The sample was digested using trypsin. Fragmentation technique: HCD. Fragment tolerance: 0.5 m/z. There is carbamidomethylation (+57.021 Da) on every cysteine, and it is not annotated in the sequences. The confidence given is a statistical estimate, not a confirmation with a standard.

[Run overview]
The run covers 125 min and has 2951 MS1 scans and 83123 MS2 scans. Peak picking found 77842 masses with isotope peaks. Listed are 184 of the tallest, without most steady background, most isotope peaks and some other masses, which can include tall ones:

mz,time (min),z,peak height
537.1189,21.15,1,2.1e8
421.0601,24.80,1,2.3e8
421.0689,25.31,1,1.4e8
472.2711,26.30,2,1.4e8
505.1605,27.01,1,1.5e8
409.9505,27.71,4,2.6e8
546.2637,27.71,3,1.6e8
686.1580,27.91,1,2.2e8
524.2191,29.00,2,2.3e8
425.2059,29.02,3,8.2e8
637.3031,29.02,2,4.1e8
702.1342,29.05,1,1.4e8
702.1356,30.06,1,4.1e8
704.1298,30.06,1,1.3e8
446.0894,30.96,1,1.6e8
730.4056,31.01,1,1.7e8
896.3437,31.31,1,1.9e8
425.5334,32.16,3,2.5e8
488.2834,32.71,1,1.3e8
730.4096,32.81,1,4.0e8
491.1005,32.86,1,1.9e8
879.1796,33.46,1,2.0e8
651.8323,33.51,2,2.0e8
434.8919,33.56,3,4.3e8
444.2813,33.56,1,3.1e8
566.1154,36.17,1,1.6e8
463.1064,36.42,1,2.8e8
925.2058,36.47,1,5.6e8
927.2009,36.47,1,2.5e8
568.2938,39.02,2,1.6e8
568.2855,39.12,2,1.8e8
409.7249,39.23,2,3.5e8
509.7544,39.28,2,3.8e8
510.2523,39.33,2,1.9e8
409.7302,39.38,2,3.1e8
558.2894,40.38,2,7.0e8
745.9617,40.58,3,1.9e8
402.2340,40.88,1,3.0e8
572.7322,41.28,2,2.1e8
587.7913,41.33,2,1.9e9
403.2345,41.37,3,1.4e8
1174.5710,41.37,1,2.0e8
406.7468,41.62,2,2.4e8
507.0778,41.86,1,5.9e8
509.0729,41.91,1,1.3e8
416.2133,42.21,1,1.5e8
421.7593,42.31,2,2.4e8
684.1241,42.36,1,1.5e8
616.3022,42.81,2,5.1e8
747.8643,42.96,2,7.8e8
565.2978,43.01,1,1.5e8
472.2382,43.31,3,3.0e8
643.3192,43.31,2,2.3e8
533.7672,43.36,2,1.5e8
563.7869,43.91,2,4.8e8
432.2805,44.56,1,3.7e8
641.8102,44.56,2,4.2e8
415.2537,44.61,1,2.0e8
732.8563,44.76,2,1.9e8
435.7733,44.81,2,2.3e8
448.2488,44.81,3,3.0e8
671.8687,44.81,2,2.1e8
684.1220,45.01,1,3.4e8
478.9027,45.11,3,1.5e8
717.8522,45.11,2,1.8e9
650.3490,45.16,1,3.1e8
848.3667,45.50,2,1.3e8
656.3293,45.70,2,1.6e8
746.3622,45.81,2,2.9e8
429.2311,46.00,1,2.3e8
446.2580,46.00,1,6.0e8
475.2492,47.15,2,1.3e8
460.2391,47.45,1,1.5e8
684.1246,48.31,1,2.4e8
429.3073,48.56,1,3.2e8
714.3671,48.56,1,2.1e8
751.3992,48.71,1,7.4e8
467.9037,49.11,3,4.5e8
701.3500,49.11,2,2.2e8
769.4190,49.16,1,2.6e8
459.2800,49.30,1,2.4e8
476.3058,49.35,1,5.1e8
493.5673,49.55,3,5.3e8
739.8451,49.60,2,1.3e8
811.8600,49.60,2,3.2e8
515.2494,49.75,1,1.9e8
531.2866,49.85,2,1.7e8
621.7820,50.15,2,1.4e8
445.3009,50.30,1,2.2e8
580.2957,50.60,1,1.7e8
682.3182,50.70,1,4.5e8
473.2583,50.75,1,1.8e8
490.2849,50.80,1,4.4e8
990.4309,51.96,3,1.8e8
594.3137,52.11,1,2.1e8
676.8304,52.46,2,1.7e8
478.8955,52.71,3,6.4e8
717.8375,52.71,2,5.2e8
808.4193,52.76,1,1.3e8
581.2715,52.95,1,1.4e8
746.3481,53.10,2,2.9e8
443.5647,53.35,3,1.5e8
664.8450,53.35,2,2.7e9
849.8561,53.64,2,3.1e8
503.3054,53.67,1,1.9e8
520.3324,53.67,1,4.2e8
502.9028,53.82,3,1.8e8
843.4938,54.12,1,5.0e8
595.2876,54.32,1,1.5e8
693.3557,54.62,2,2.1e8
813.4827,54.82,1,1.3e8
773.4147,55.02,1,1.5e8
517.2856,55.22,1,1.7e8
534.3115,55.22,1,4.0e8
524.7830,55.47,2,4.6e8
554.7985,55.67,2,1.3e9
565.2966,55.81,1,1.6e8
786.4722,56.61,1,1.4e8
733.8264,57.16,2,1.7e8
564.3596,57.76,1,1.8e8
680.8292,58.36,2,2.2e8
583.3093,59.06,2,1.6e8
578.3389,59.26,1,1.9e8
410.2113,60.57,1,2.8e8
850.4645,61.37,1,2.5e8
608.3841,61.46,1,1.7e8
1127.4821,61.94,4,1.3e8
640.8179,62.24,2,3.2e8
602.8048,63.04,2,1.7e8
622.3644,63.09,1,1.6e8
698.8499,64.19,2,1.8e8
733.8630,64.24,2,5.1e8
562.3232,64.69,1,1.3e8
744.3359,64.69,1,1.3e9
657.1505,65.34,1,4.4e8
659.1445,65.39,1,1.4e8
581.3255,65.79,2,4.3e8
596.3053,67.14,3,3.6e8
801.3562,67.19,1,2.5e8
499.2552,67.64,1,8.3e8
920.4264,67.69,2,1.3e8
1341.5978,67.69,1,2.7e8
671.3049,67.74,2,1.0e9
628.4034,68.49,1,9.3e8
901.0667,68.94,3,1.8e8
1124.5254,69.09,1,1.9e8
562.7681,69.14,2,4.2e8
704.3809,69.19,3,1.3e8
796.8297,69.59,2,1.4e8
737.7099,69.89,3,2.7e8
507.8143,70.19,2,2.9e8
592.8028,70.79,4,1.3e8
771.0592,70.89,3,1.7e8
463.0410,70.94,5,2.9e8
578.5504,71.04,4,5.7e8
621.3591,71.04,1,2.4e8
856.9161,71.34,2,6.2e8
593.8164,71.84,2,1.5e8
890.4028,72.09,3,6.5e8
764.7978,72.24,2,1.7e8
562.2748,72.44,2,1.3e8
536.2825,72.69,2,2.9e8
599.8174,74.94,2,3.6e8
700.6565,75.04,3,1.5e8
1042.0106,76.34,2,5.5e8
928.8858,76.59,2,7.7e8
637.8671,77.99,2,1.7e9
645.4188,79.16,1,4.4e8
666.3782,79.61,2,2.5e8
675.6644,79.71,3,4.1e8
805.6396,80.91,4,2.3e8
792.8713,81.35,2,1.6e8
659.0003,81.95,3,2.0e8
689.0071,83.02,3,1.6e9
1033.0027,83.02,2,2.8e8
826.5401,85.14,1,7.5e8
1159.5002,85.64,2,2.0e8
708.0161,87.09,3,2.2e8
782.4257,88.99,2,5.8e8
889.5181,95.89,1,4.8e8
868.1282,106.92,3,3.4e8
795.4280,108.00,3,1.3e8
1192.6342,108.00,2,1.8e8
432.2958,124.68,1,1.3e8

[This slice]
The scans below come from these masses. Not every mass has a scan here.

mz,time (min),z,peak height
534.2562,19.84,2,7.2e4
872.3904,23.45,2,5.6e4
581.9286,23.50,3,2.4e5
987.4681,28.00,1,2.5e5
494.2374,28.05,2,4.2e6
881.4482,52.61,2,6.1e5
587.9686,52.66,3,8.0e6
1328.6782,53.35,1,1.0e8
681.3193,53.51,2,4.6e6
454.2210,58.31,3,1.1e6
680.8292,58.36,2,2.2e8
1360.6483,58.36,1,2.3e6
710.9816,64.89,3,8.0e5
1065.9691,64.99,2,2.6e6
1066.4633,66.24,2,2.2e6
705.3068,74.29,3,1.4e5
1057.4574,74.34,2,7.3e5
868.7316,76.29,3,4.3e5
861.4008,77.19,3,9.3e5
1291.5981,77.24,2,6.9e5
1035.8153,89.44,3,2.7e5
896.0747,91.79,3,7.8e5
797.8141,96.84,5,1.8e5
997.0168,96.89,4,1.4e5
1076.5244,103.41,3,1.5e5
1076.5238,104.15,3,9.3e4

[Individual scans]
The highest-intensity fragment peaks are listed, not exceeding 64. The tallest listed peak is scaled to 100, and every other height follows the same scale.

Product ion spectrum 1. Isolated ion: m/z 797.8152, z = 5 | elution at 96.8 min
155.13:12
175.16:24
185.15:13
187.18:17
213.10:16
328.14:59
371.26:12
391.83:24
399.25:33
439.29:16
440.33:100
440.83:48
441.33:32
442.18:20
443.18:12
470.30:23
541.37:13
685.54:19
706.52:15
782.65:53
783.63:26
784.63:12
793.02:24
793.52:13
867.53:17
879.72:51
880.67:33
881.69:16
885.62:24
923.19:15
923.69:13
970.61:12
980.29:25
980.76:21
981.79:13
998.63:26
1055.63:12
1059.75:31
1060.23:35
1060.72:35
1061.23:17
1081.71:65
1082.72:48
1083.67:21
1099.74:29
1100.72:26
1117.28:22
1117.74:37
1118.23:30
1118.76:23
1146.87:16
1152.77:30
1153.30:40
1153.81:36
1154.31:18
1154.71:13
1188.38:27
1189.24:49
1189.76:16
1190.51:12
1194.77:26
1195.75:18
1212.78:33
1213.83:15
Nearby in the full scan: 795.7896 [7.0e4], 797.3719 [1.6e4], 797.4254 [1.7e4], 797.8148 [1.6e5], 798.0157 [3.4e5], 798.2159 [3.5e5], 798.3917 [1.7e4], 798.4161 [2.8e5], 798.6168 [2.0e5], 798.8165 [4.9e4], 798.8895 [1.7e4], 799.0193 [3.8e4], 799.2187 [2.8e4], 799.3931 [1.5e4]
Leading candidate: LTDHPYASLTLPDDAAADCLFLRPGQPGLPPFLLHR (fairly high, 90%)
Explained peaks: y1 = 175.16, y7^2 = 440.33, y5 = 685.54, y6 = 782.65, y6 13C = 783.63, b8-H2O = 867.53, y7 = 879.72, y7 13C = 880.67, b8 = 885.62, y16^2 = 923.19, a9 = 970.61, b9 = 998.63, y18^2 = 1059.75, b10-H2O = 1081.71, b10-H2O 13C = 1082.72, b10 = 1099.74, y19^2 = 1117.28, y10 = 1146.87, y20^2 = 1152.77, y21^2 = 1188.38, b11-H2O = 1194.77, b11-H2O 13C = 1195.75, b11 = 1212.78, b11 13C = 1213.83

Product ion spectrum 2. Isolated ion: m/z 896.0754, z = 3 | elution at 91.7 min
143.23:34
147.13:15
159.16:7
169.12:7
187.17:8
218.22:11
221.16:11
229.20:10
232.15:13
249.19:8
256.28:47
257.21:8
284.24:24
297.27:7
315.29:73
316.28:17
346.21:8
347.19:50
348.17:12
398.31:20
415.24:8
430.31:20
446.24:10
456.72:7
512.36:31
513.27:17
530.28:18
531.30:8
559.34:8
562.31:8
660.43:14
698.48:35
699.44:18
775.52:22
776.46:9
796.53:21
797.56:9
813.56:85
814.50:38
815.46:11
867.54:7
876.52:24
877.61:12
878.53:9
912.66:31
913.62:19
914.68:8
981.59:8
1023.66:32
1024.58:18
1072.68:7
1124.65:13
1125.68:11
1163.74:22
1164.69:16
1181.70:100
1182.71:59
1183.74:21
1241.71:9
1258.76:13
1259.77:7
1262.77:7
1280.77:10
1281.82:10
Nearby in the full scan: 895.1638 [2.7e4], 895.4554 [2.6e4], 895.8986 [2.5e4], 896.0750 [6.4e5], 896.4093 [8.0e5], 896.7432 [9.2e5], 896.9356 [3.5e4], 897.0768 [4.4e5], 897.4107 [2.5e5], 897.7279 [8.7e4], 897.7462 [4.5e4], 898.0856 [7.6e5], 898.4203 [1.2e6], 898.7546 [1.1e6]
Leading candidate: no peptide assigned

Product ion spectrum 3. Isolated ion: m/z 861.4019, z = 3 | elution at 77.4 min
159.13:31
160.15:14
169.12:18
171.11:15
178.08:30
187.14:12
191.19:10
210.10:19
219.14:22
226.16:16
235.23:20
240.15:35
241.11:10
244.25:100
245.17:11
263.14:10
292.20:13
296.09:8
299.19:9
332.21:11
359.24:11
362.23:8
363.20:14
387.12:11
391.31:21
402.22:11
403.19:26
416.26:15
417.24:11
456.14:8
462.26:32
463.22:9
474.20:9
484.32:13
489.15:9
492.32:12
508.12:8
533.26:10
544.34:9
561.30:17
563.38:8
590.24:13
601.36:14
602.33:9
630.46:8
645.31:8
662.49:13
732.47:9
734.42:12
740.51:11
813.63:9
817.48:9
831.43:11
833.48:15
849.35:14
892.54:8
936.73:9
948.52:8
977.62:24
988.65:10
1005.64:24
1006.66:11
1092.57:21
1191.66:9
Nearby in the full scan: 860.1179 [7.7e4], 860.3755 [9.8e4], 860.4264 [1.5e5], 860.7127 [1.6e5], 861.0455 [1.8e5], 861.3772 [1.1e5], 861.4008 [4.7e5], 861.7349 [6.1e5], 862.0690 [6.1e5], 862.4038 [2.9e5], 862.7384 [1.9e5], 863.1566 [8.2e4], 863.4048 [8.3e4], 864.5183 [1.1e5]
Leading candidate: VYQAVTDDLPAAFVDGSTSGGDGDPK (high, 99%)
Explained peaks: y2-H2O = 226.16, a2 = 235.23, y2 = 244.25, b2 = 263.14, y3 = 359.24, b3 = 391.31, y4 = 416.26, b4 = 462.26, b4 13C = 463.22, b5-NH3 = 544.34, b5 = 561.30, y7 = 645.31, b6 = 662.49, y8 = 732.47, y9 = 833.48, b8 = 892.54, y11 or a9 = 977.62, b9-NH3 = 988.65, b9 = 1005.64, b9 13C = 1006.66, y12 = 1092.57, y13 = 1191.66

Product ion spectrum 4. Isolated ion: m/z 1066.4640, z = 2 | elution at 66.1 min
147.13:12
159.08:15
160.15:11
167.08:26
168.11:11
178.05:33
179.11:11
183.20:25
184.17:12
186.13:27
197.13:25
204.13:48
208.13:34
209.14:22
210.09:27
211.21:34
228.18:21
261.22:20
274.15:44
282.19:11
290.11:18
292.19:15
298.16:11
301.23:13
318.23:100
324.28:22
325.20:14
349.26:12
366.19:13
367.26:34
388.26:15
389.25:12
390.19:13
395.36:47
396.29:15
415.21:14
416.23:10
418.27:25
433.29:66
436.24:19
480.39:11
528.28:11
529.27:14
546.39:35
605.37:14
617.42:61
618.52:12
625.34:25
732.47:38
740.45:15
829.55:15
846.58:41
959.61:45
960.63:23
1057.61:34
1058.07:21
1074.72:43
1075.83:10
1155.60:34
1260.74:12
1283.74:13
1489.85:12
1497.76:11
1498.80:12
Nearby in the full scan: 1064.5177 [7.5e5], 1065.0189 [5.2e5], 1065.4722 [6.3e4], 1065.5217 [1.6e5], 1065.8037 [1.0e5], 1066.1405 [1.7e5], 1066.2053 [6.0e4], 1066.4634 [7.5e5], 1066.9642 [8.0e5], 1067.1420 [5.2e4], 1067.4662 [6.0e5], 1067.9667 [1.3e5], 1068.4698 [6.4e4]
Leading candidate: QPGTSGN(deam)DNWDLNDALDGGGK (low, 40%); alternatively QPGTSGNDN(deam)WDLNDALDGGGK (very low, 25%); alternatively QPGTSGNDNWDLNDALDGGGK via the M+1 peak (very low, 15%); alternatively Q(deam)PGTSGNDNWDLNDALDGGGK (very low, 15%)
Explained peaks for the leading candidate: y1 = 147.13, Imm-W = 159.08, y2-H2O = 186.13, y2 = 204.13, b2-H2O = 208.13, y3 = 261.22, y4-NH3 = 301.23, y4 = 318.23, b4-H2O = 366.19, b4-NH3 = 367.26, y5 = 433.29, y10^2 = 480.39, b6 = 528.28, y6 = 546.39, y7 = 617.42, y7 13C = 618.52, b7-H2O = 625.34, y8 = 732.47, b8-H2O = 740.45, y9-NH3 = 829.55, y9 = 846.58, y10 = 959.61, y10 13C = 960.63, precursor-H2O^2 = 1057.61, y11 = 1074.72, y11 13C = 1075.83, b11-H2O = 1155.60, y12 = 1260.74, y14 = 1489.85, b14-H2O = 1497.76

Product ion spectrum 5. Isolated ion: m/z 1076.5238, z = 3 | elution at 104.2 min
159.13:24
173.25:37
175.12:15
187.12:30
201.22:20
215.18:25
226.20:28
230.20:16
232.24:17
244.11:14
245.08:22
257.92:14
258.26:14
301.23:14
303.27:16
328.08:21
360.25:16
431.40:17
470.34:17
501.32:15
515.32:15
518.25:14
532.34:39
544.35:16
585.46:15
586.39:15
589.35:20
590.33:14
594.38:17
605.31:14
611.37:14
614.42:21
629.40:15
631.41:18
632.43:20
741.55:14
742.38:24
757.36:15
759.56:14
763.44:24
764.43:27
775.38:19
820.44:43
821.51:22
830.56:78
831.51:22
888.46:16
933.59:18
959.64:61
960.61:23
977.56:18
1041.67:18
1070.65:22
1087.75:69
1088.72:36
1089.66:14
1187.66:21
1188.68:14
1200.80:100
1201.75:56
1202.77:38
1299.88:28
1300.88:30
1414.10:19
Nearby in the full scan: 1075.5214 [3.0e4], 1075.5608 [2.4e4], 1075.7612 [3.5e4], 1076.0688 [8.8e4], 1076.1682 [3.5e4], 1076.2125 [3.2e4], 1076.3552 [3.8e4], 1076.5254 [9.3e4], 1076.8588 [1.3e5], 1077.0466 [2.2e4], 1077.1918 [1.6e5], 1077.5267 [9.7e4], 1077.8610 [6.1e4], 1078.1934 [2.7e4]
Leading candidate: CQDGWQLWIQDGEAQLVIQEAQVTQAGR (high, 99%)
Explained peaks: Imm-W = 159.13, y1 = 175.12, y2 = 232.24, y3 = 303.27, y4 = 431.40, y5 = 532.34, y6-NH3 = 614.42, b5-H2O = 629.40, y6 = 631.41, y7-H2O = 741.55, b6-H2O = 757.36, y7 = 759.56, b6 = 775.38, y8 = 830.56, y8 13C = 831.51, b7 = 888.46, y9 = 959.64, y9 13C = 960.61, y10 = 1087.75, y10 13C = 1088.72, b9 = 1187.66, b9 13C = 1188.68, y11 = 1200.80, y11 13C = 1201.75, y12 = 1299.88

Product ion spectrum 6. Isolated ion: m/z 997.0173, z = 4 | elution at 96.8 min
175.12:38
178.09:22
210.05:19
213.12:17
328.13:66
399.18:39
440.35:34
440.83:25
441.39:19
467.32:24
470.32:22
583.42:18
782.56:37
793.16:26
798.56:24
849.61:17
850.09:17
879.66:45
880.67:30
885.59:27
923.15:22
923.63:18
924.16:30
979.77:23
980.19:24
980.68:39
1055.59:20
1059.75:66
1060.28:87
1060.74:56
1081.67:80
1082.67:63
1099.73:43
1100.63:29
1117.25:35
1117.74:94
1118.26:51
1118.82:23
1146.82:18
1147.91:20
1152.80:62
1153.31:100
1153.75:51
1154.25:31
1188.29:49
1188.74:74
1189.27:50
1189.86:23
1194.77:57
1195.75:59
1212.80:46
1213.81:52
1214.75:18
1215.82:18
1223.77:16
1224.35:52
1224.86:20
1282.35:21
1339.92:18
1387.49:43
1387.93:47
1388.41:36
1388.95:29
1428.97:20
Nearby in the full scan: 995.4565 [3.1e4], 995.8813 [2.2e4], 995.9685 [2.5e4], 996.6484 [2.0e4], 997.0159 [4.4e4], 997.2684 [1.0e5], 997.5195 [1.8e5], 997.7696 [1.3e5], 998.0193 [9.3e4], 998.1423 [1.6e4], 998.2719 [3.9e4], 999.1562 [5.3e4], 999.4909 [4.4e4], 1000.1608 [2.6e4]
Same neutral mass as scan 1, in a different charge state and at about the same time. Recurring here: that scan's y7, y7^2, y10, y16^2, y18^2, y19^2, y20^2 and y21^2.
Leading candidate: LTDHPYASLTLPDDAAADCLFLRPGQPGLPPFLLHR (high, 99%)
Explained peaks: y1 = 175.12, y7^2 = 440.35, b4 = 467.32, y6 = 782.56, y14^2 = 793.16, b7 = 798.56, y15^2 = 849.61, y7 = 879.66, y7 13C = 880.67, b8 = 885.59, y16^2 = 923.15, y17^2 or b27^3 = 979.77, y18^2 = 1059.75, b10 = 1099.73, b10 13C = 1100.63, y19^2 = 1117.25, y10 = 1146.82, y20^2 = 1152.80, y21^2 = 1188.29, b11-H2O = 1194.77, b11 = 1212.80, y22^2 = 1223.77, y25^2 = 1387.49, y13 = 1428.97

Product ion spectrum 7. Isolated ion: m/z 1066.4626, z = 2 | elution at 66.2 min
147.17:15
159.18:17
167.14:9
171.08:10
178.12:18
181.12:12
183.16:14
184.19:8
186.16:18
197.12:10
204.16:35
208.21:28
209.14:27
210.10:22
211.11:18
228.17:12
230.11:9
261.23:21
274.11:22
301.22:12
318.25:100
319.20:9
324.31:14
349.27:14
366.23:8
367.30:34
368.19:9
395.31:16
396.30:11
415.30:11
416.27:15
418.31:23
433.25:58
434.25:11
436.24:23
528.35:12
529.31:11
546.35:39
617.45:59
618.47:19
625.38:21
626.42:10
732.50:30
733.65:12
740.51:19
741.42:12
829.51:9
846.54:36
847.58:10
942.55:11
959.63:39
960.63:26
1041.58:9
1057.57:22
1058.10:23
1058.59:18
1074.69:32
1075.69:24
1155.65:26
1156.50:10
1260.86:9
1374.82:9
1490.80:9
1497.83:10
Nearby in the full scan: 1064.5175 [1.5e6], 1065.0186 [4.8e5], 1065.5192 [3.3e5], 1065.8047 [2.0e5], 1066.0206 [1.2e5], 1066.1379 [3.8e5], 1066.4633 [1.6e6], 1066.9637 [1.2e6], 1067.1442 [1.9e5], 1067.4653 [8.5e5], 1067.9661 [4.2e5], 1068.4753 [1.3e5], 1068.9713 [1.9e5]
Leading candidate: QPGTSGN(deam)DNWDLNDALDGGGK (low, 40%); alternatively Q(deam)PGTSGNDNWDLNDALDGGGK (very low, 15%); alternatively QPGTSGNDN(deam)WDLNDALDGGGK (very low, 5%); alternatively other (low, 40%)
The fragments leave the site open.
Explained peaks for the leading candidate: y1 = 147.17, Imm-W = 159.18, y2-H2O = 186.16, y2 = 204.16, b2-H2O = 208.21, y3 = 261.23, y4-NH3 = 301.22, y4 = 318.25, b4-H2O = 366.23, b4-NH3 = 367.30, b4-NH3 13C = 368.19, y5-H2O = 415.30, y5-NH3 = 416.27, y5 = 433.25, y5 13C = 434.25, b6 = 528.35, y6 = 546.35, y7 = 617.45, y7 13C = 618.47, b7-H2O = 625.38, y8 = 732.50, y8 13C = 733.65, b8-H2O = 740.51, y9-NH3 = 829.51, y9 = 846.54, y9 13C = 847.58, y10-NH3 = 942.55, y10 = 959.63, y10 13C = 960.63, b10-NH3 = 1041.58, y11 = 1074.69, y11 13C = 1075.69, y12 = 1260.86, y13 = 1374.82

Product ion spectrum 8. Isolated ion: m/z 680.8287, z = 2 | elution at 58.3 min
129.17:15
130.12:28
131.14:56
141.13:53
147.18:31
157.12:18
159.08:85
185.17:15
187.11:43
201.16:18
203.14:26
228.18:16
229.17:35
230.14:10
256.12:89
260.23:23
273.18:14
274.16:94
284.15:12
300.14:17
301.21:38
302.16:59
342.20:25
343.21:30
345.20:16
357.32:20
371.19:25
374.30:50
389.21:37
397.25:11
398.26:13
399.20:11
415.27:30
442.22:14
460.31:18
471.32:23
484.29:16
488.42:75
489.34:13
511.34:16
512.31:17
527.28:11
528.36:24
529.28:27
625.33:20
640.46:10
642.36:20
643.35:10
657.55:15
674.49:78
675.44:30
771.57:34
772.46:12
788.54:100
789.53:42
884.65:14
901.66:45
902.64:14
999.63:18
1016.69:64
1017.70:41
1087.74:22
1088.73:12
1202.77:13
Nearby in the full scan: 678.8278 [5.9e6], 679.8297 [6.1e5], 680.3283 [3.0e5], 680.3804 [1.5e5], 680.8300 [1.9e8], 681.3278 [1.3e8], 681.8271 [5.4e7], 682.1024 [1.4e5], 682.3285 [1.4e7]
Leading candidate: ASDADLNWNNLK (high, 99%)
Explained peaks: y1-H2O = 129.17, y1-NH3 = 130.12, a2 = 131.14, b2-H2O = 141.13, y1 = 147.18, b3-H2O = 256.12, y2 = 260.23, b3 = 274.16, b4 = 345.20, y3-NH3 = 357.32, y3 = 374.30, b5-H2O = 442.22, b5 = 460.31, y4-NH3 = 471.32, y4 = 488.42, y4 13C = 489.34, y5-NH3 = 657.55, y5 = 674.49, y5 13C = 675.44, y6 = 788.54, y6 13C = 789.53, y7-NH3 = 884.65, y7 = 901.66, y7 13C = 902.64, y8-NH3 = 999.63, y8 = 1016.69, y8 13C = 1017.70, y9 = 1087.74, y9 13C = 1088.73, y10 = 1202.77

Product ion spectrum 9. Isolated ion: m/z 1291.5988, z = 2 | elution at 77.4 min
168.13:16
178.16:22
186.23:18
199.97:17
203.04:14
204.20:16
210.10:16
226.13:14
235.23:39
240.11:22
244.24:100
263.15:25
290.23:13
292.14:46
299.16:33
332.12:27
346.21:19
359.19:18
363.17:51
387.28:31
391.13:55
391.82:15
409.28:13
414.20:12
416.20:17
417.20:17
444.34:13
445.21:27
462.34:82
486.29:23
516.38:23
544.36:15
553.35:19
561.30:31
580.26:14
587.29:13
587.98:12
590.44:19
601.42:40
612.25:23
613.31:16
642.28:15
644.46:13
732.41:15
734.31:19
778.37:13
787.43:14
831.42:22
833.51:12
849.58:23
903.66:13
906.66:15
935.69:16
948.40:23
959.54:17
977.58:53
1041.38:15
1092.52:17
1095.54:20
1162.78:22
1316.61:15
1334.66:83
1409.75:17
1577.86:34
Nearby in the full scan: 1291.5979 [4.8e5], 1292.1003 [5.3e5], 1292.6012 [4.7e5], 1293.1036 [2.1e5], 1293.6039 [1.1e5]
Same neutral mass as scan 3, at another charge and at about the same time. Recurring here: scan 3's b4, b5, y2, y3, y4, y8, y9 and y12.
Leading candidate: VYQAVTDDLPAAFVDGSTSGGDGDPK (high, 99%)
Explained peaks: y2-H2O = 226.13, a2 = 235.23, y2 = 244.24, b2 = 263.15, y3 = 359.19, a3 = 363.17, b3 = 391.13, y4 = 416.20, b4-H2O = 444.34, b4-NH3 = 445.21, b4 = 462.34, b5-NH3 = 544.36, b5 = 561.30, b6-H2O = 644.46, y8 = 732.41, y9 = 833.51, y19^2 = 903.66, y11-H2O = 959.54, y11 = 977.58, y12 = 1092.52, y15 = 1409.75, y17 = 1577.86

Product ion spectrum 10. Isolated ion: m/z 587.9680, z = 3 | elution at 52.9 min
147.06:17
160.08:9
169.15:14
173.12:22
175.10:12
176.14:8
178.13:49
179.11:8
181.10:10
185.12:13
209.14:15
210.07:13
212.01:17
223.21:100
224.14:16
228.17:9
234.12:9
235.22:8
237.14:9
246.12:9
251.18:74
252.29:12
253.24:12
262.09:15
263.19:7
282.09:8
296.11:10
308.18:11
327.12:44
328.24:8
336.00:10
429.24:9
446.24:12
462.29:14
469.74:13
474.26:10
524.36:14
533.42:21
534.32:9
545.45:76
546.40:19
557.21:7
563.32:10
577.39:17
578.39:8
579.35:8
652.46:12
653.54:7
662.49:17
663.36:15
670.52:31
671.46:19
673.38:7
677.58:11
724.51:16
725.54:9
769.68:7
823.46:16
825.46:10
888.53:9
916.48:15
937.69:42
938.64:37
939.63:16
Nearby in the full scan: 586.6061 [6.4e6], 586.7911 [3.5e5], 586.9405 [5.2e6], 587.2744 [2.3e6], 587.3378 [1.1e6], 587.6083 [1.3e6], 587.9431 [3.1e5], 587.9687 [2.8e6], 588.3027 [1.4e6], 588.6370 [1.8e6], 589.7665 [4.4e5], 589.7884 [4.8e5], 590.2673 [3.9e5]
Leading candidate: HLPNDFTPAVHASLDK (high, 99%)
Explained peaks: y1 = 147.06, a2 = 223.21, b2 = 251.18, y2 = 262.09, y6^2 = 336.00, y4 or b4 = 462.29, y9^2 = 469.74, y5 = 533.42, y5 13C = 534.32, b5 = 577.39, b5 13C = 578.39, y6-H2O = 652.46, y6 = 670.52, b6 = 724.51, b6 13C = 725.54, y7 = 769.68, b7 = 825.46, y9 = 937.69

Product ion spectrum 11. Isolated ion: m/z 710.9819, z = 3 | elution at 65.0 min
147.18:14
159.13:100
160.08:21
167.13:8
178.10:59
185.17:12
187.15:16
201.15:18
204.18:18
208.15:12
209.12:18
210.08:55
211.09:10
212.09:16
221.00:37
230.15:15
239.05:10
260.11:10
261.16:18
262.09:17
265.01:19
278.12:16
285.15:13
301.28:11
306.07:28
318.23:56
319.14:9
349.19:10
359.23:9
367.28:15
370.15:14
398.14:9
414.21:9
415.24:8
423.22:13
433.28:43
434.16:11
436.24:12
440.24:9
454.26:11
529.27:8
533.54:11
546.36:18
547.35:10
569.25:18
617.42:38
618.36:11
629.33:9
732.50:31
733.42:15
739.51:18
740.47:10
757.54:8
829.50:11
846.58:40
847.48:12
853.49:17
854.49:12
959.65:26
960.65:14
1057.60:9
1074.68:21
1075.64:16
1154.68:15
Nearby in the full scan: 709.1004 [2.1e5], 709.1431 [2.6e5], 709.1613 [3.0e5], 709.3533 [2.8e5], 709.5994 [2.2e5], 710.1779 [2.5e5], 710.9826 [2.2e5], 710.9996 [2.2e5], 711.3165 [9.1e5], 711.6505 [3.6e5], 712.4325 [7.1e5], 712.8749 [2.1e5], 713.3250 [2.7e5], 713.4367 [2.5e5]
Leading candidate: QPGTSGNDNWDLNDALDGGGK (high, 99%)
Explained peaks: y1 = 147.18, Imm-W = 159.13, y2-NH3 = 187.15, y2 = 204.18, b2-H2O = 208.15, y3 = 261.16, y4-NH3 = 301.28, y4 = 318.23, y5 = 433.28, y5 13C = 434.16, b5-NH3 = 454.26, y6 = 546.36, y7 = 617.42, y7 13C = 618.36, y8 = 732.50, y8 13C = 733.42, y9-NH3 = 829.50, y9 = 846.58, y9 13C = 847.48, b9-H2O = 853.49, y10 = 959.65, y10 13C = 960.65, b10 = 1057.60, y11 = 1074.68, y11 13C = 1075.64

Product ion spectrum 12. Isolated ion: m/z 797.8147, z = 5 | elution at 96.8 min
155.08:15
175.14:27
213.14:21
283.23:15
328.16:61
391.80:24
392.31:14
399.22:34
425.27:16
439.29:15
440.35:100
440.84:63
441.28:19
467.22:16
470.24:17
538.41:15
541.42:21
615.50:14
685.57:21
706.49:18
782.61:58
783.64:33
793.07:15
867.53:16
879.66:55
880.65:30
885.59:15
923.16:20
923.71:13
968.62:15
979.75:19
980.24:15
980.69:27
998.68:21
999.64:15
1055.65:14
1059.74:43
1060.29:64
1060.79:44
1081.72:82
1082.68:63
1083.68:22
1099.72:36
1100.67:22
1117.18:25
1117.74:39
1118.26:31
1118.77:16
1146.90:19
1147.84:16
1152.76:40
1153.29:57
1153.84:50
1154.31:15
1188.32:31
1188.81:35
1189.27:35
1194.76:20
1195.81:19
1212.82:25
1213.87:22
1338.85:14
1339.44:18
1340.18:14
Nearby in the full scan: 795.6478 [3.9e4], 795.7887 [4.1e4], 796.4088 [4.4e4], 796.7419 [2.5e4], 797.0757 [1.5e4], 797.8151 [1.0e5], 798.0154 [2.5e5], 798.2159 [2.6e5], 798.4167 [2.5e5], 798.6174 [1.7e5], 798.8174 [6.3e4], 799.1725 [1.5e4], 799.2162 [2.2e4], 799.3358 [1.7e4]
Same precursor as scan 1 and at about the same time. Recurring here: scan 1's y7, y7^2, y10, y16^2, y18^2, y19^2, y20^2 and y21^2.
Leading candidate: LTDHPYASLTLPDDAAADCLFLRPGQPGLPPFLLHR (high, 99%)
Explained peaks: y1 = 175.14, y6^2 = 391.80, y3 = 425.27, y7^2 = 440.35, b4 = 467.22, y4 = 538.41, y5 = 685.57, y6 = 782.61, y6 13C = 783.64, b8-H2O = 867.53, y7 = 879.66, y7 13C = 880.65, b8 = 885.59, y16^2 = 923.16, y17^2 or b27^3 = 979.75, b9-H2O = 980.69, b9 = 998.68, b9 13C = 999.64, y18^2 = 1059.74, b10 = 1099.72, b10 13C = 1100.67, y19^2 = 1117.18, y10 = 1146.90, y10 13C = 1147.84, y20^2 = 1152.76, y21^2 = 1188.32, b11-H2O = 1194.76, b11 = 1212.82, b11 13C = 1213.87, y24^2 = 1338.85

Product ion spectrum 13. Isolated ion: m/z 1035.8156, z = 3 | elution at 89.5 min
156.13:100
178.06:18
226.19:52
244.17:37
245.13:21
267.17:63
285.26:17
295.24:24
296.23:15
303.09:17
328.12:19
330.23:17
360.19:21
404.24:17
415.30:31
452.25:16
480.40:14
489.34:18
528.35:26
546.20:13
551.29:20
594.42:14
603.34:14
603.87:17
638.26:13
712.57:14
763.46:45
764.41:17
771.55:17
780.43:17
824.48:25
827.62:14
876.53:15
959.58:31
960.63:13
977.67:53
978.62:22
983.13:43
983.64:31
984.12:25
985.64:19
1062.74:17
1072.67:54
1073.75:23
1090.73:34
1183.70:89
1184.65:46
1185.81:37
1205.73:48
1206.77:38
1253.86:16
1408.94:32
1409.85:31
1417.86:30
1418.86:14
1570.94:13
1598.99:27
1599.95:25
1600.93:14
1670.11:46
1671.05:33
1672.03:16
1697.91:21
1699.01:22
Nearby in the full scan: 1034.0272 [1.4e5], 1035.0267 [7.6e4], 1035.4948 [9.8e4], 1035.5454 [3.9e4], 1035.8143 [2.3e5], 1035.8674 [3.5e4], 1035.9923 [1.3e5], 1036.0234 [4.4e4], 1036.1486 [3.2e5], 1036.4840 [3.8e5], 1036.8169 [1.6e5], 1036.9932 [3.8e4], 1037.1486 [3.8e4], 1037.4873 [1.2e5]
Leading candidate: RPCFSDLTLDETYVPKPFDGESFTFH (high, 99%)
Explained peaks: y1 = 156.13, y2-H2O = 285.26, y3 = 404.24, b8^2 = 489.34, b9^2 = 546.20, y4 = 551.29, b10^2 = 603.34, b6 = 763.46, b6 13C = 764.41, y7 = 824.48, b7 = 876.53, b8-H2O = 959.58, b8 = 977.67, b8 13C = 978.62, a9 = 1062.74, b9-H2O = 1072.67, b9-H2O 13C = 1073.75, b9 = 1090.73, y10 = 1183.70, y10 13C = 1184.65, b10 = 1205.73, b10 13C = 1206.77, y12 = 1408.94, y12 13C = 1409.85, b12-H2O or y24-H2O^2 = 1417.86, b13 = 1598.99, b13 13C = 1599.95, b14 = 1697.91, b14 13C = 1699.01

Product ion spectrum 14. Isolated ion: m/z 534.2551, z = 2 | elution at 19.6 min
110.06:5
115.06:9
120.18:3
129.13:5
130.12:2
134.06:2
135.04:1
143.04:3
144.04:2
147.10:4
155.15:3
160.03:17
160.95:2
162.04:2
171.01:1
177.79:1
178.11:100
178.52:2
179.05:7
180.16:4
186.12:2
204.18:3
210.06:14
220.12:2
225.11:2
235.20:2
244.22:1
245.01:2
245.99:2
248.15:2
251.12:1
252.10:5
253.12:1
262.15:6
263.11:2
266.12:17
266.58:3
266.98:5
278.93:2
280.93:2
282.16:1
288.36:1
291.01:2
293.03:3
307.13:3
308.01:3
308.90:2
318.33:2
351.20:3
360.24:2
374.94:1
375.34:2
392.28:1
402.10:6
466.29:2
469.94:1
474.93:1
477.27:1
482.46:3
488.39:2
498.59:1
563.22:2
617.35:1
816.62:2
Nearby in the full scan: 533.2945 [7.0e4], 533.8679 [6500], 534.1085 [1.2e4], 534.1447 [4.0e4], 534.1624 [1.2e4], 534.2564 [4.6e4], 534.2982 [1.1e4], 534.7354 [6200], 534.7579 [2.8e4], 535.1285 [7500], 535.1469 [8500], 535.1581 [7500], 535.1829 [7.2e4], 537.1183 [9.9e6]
Leading candidate: NHAQEHFGK (fairly high, 90%)
Explained peaks: Imm-H = 110.06, Imm-F = 120.18, y1-H2O = 129.13, y1 = 147.10, y2 = 204.18, b2-NH3 = 235.20, b2 = 252.10, y3 = 351.20

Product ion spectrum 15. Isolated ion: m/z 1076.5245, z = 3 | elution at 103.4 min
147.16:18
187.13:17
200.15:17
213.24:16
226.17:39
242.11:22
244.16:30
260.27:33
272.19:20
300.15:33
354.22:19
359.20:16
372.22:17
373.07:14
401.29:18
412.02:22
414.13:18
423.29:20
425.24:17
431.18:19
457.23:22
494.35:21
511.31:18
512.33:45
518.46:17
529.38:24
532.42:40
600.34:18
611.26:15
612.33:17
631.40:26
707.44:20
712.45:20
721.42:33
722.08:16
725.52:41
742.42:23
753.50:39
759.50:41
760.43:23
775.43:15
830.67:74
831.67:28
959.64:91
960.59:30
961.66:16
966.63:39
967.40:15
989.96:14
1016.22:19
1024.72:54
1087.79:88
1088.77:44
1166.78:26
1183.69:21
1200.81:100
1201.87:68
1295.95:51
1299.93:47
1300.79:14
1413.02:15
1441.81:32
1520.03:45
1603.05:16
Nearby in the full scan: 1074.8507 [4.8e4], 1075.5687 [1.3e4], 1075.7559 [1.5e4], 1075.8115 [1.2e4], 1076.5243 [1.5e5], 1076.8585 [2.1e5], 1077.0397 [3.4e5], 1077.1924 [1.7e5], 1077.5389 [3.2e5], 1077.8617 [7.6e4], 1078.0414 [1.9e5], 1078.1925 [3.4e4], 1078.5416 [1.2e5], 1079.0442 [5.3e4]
The same precursor as scan 5. The peaks in common include that scan's y5, y6, y7, y8, y9, y10, y11 and y12.
Leading candidate: CQDGWQLWIQDGEAQLVIQEAQVTQAGR (fairly high, 90%)
Explained peaks: b2-NH3 = 272.19, y4 = 431.18, y5 = 532.42, y6 = 631.40, y7 = 759.50, y7 13C = 760.43, b6 = 775.43, y8 = 830.67, y8 13C = 831.67, y9 = 959.64, y9 13C = 960.59, y10 = 1087.79, y10 13C = 1088.77, y11-NH3 = 1183.69, y11 = 1200.81, y11 13C = 1201.87, y12 = 1299.93, y12 13C = 1300.79, y13 or y25^2 = 1413.02

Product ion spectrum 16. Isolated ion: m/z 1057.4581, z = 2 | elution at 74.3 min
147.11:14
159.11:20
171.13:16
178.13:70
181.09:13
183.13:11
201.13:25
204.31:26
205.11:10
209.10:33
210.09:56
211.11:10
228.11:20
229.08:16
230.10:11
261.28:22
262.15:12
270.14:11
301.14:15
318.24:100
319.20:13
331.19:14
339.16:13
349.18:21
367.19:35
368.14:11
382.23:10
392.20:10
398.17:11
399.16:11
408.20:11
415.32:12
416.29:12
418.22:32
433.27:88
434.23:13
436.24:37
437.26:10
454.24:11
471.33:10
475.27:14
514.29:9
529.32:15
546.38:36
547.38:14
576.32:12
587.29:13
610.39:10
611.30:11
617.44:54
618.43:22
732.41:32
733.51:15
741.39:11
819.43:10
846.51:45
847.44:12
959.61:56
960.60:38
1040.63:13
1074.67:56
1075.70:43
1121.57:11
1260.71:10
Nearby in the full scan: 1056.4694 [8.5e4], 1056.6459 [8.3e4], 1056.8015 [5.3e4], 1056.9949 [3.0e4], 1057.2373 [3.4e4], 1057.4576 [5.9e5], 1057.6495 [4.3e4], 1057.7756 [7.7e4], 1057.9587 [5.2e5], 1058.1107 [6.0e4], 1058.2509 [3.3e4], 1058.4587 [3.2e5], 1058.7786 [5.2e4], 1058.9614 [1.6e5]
Compared with scan 11, the neutral mass is about 17.02 Da lighter. Recurring here: that scan's y4, y5, y6, y7, y8, y9, y10 and y11. Shifted by that mass: that scan's b10 to 1040.63.
Leading candidate: (pyro)-QPGTSGNDNWDLNDALDGGGK (high, 99%)
Explained peaks: y1 = 147.11, Imm-W = 159.11, y2 = 204.31, b2 = 209.10, y3 = 261.28, y4 = 318.24, b4-H2O = 349.18, b4 = 367.19, b4 13C = 368.14, y5-H2O = 415.32, y5 = 433.27, y5 13C = 434.23, b5-H2O = 436.24, b5 = 454.24, y6-NH3 = 529.32, y6 = 546.38, y6 13C = 547.38, y7 = 617.44, y7 13C = 618.43, y8 = 732.41, y8 13C = 733.51, y9 = 846.51, y9 13C = 847.44, y10 = 959.61, y10 13C = 960.60, b10 = 1040.63, y11 = 1074.67, y11 13C = 1075.70, y12 = 1260.71

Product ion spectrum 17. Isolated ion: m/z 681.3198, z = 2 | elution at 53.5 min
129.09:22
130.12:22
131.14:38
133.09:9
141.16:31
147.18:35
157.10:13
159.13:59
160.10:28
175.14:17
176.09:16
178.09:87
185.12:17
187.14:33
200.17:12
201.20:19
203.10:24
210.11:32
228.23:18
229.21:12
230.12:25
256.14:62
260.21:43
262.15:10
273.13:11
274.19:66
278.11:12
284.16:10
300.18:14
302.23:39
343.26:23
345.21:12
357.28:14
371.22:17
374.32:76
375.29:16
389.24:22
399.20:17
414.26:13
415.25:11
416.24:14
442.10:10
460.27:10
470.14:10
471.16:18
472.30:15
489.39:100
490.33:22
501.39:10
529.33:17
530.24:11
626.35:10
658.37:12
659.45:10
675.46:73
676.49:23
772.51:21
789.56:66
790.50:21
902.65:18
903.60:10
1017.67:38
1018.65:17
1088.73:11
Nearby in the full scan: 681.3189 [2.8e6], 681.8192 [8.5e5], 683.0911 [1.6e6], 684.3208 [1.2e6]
Against scan 8, the neutral mass is about 0.98 Da heavier. Recurring here: that scan's b3, b4, b5, y1 and y2.
Leading candidate: ASDADLNWNN(deam)LK (low, 55%); alternatively ASDADLNWN(deam)NLK (low, 45%)
The fragments leave the site open.
Explained peaks for the leading candidate: a2 = 131.14, b2-H2O = 141.16, y1 = 147.18, b3-H2O = 256.14, y2 = 260.21, b3 = 274.19, b4 = 345.21, y3-H2O = 357.28, y3 = 375.29, b5 = 460.27, y4 = 489.39, y4 13C = 490.33, y5-NH3 = 658.37, y5 = 675.46, y5 13C = 676.49, y6 = 789.56, y6 13C = 790.50, y7 = 902.65, y7 13C = 903.60, y8 = 1017.67, y8 13C = 1018.65, y9 = 1088.73

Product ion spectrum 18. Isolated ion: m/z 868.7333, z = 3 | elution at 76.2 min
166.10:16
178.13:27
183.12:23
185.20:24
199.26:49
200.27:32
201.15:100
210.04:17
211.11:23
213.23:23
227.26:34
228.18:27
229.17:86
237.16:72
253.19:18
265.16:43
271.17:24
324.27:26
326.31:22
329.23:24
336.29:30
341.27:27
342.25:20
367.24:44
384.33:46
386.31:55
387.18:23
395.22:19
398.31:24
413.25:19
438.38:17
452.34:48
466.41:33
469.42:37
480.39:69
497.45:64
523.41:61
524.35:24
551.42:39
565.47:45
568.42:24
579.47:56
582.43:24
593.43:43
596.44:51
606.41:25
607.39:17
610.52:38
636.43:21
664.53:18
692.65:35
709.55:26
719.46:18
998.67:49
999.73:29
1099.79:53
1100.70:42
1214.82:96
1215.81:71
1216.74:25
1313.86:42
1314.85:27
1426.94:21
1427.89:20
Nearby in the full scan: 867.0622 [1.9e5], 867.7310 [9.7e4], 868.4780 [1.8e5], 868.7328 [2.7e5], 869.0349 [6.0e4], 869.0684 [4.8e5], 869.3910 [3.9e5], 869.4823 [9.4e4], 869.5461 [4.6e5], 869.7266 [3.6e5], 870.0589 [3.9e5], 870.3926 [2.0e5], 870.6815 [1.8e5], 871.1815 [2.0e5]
Leading candidate: EVIACSDGCDALVDTGASFIHGPGR (high, 99%)
Explained peaks: a2 = 201.15, b2-H2O = 211.11, b2 = 229.17, b3-H2O = 324.27, y3 = 329.23, y4 = 386.31, b4-H2O = 395.22, b4 = 413.25, y5 = 523.41, y5 13C = 524.35, y6 = 636.43, y10 = 998.67, y10 13C = 999.73, y11 = 1099.79, y11 13C = 1100.70, y12 = 1214.82, y13 = 1313.86, y13 13C = 1314.85, y14 = 1426.94, y14 13C = 1427.89

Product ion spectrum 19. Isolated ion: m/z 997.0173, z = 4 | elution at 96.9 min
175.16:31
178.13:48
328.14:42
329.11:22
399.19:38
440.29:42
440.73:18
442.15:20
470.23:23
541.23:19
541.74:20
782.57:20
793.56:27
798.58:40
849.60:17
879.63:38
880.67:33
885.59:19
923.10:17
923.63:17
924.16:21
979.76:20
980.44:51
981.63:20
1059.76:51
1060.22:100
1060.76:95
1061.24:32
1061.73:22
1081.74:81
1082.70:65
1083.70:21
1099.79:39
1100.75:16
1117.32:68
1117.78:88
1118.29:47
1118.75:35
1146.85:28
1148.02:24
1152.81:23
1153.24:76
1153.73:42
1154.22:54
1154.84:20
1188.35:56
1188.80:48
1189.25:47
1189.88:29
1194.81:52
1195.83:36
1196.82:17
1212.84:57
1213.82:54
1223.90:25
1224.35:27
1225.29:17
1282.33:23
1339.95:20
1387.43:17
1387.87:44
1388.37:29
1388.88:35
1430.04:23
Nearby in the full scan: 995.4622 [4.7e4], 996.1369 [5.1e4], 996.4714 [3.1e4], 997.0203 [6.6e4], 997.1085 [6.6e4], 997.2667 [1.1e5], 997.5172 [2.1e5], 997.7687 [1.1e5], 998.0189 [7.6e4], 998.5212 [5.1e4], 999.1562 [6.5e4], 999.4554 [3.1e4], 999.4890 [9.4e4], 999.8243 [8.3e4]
The same precursor as scan 6 and at about the same time. The peaks in common include that scan's y15^2, y16^2, y18^2, y19^2, y20^2, y21^2, y22^2 and y25^2.
Leading candidate: LTDHPYASLTLPDDAAADCLFLRPGQPGLPPFLLHR (high, 99%)
Explained peaks: y1 = 175.16, y7^2 = 440.73, y6 = 782.57, b7 = 798.58, y15^2 = 849.60, y7 = 879.63, b8 = 885.59, y16^2 = 923.10, y17^2 or b27^3 = 979.76, y18^2 = 1059.76, b10 = 1099.79, b10 13C = 1100.75, y19^2 = 1117.32, y10 = 1146.85, y10 13C = 1148.02, y20^2 = 1152.81, y21^2 = 1188.35, b11-H2O = 1194.81, b11-H2O 13C = 1195.83, b11 = 1212.84, b11 13C = 1213.82, y22^2 = 1223.90, y25^2 = 1387.43

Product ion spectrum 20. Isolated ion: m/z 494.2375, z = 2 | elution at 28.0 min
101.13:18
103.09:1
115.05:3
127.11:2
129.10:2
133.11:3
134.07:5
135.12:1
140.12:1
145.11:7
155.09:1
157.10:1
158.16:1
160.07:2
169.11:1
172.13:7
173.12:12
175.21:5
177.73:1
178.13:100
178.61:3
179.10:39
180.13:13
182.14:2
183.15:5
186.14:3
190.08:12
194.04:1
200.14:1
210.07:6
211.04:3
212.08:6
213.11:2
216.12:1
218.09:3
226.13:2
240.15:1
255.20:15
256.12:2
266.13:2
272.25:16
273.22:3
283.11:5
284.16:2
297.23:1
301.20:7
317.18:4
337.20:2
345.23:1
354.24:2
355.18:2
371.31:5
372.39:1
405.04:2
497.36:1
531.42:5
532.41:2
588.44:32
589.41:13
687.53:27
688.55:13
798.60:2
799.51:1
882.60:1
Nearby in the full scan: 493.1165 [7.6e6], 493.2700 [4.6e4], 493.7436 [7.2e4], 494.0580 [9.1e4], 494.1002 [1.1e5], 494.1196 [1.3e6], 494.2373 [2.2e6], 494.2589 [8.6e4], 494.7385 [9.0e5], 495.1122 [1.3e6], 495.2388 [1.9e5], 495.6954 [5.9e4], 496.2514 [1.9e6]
Leading candidate: DGQVGCVPR (high, 99%)
Explained peaks: a2 = 145.11, b2 = 173.12, y1 = 175.21, y2-NH3 = 255.20, y4^2 = 266.13, y2 = 272.25, b3-H2O = 283.11, b3 = 301.20, y3 = 371.31, y3 13C = 372.39, y4 = 531.42, y4 13C = 532.41, y5 = 588.44, y5 13C = 589.41, y6 = 687.53, y6 13C = 688.55

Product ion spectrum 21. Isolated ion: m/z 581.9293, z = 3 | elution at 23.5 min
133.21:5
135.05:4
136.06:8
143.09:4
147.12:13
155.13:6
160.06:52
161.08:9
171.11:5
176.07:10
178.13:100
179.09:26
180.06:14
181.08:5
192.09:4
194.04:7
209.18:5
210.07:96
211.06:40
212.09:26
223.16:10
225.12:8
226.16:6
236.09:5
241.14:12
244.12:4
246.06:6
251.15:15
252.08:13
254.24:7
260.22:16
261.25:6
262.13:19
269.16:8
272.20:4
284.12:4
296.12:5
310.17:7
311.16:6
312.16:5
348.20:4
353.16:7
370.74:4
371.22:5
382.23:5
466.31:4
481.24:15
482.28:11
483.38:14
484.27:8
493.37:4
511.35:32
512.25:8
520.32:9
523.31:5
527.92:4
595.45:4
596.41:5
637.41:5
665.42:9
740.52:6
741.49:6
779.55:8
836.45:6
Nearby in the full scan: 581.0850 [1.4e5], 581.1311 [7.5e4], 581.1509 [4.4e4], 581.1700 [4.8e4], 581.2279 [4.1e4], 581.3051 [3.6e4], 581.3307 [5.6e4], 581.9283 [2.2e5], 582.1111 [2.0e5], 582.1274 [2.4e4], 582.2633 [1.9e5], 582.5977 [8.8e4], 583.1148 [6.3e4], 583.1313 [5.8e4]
Leading candidate: RPGAEPGNEGSTAHSYN (high, 98%)
Explained peaks: y1 = 133.21, Imm-Y = 136.06, b2 = 254.24, b4 = 382.23, b5-H2O = 493.37, b5 = 511.35, b5 13C = 512.25, y4 = 520.32, b7 = 665.42, y8 = 836.45

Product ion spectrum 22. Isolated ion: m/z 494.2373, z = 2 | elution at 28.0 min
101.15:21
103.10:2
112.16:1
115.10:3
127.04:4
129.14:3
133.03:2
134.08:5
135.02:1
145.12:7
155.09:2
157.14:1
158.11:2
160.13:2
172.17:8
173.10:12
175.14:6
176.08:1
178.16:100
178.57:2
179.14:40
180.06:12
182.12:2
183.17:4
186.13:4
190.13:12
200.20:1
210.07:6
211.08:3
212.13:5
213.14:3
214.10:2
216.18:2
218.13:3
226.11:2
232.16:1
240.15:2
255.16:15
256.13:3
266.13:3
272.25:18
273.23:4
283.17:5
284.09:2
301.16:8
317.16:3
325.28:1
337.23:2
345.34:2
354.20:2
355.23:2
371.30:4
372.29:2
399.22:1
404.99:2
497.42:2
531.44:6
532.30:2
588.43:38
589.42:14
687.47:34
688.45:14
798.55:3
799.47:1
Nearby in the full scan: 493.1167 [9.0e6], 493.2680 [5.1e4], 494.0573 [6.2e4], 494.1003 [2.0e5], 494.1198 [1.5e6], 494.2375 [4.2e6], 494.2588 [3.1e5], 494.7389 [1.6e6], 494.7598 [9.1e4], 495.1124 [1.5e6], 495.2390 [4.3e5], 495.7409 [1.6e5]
The same precursor as scan 20 and at about the same time. Shared peaks include that scan's b2, b3, y1, y2, y3, y4, y5 and y6.
Leading candidate: DGQVGCVPR (high, 99%)
Explained peaks: a2 = 145.12, b2 = 173.10, y1 = 175.14, y2-NH3 = 255.16, y2 = 272.25, b3-H2O = 283.17, b3 = 301.16, y3 = 371.30, y4 = 531.44, y4 13C = 532.30, y5 = 588.43, y5 13C = 589.42, y6 = 687.47, y6 13C = 688.45, y7-NH3 = 798.55, y7-NH3 13C = 799.47

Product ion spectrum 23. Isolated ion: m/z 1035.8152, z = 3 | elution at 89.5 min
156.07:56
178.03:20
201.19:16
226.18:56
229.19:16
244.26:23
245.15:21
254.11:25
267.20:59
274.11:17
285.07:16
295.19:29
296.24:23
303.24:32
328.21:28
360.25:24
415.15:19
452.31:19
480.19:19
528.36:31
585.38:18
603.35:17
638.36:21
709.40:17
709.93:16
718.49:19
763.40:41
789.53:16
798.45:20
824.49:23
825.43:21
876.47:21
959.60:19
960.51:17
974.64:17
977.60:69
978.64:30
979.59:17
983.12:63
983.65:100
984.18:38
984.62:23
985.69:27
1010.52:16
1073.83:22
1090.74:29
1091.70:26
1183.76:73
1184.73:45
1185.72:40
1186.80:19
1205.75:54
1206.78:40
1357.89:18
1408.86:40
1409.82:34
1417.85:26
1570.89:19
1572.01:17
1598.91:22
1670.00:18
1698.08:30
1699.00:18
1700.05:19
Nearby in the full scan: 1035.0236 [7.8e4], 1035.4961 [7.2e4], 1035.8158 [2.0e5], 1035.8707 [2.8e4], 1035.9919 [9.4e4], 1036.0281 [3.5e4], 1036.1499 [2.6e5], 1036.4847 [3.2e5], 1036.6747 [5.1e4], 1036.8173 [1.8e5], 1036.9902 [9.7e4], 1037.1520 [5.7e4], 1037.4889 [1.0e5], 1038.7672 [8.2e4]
The same precursor as scan 13 and at about the same time. The peaks in common include that scan's b10, b10^2, b13, b14, y1, y7, y10 and y12.
Leading candidate: RPCFSDLTLDETYVPKPFDGESFTFH (high, 99%)
Explained peaks: y1 = 156.07, a2 = 226.18, b2 = 254.11, y2 = 303.24, b10^2 = 603.35, y5 = 638.36, b12^2 = 718.49, b6 = 763.40, y7 = 824.49, b7 = 876.47, b8-H2O = 959.60, b8 = 977.60, b8 13C = 978.64, b17^2 = 1010.52, b9 = 1090.74, y10 = 1183.76, y10 13C = 1184.73, b10 = 1205.75, b10 13C = 1206.78, y12 = 1408.86, y12 13C = 1409.82, b12-H2O or y24-H2O^2 = 1417.85, b13 = 1598.91, b14 = 1698.08, b14 13C = 1699.00

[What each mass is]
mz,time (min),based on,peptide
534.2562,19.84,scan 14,NHAQEHFGK
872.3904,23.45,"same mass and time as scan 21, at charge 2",RPGAEPGNEGSTAHSYN
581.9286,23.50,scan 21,RPGAEPGNEGSTAHSYN
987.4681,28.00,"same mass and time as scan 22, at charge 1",DGQVGCVPR
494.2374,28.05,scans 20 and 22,DGQVGCVPR
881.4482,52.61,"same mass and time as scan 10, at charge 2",HLPNDFTPAVHASLDK
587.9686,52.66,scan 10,HLPNDFTPAVHASLDK
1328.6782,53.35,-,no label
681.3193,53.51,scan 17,ASDADLNWNN(deam)LK (site uncertain)
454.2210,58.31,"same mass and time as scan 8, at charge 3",ASDADLNWNNLK
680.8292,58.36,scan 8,ASDADLNWNNLK
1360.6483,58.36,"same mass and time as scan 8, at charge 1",ASDADLNWNNLK
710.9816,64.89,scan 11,QPGTSGNDNWDLNDALDGGGK
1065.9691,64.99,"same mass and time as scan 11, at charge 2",QPGTSGNDNWDLNDALDGGGK
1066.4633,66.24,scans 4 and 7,QPGTSGN(deam)DNWDLNDALDGGGK (only a guess)
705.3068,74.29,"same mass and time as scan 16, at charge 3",(pyro)-QPGTSGNDNWDLNDALDGGGK
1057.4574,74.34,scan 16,(pyro)-QPGTSGNDNWDLNDALDGGGK
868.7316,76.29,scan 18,EVIACSDGCDALVDTGASFIHGPGR
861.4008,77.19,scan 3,VYQAVTDDLPAAFVDGSTSGGDGDPK
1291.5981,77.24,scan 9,VYQAVTDDLPAAFVDGSTSGGDGDPK
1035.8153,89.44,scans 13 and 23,RPCFSDLTLDETYVPKPFDGESFTFH
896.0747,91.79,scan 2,no label
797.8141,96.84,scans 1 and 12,LTDHPYASLTLPDDAAADCLFLRPGQPGLPPFLLHR
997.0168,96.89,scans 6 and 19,LTDHPYASLTLPDDAAADCLFLRPGQPGLPPFLLHR
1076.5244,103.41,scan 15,CQDGWQLWIQDGEAQLVIQEAQVTQAGR
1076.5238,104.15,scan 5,CQDGWQLWIQDGEAQLVIQEAQVTQAGR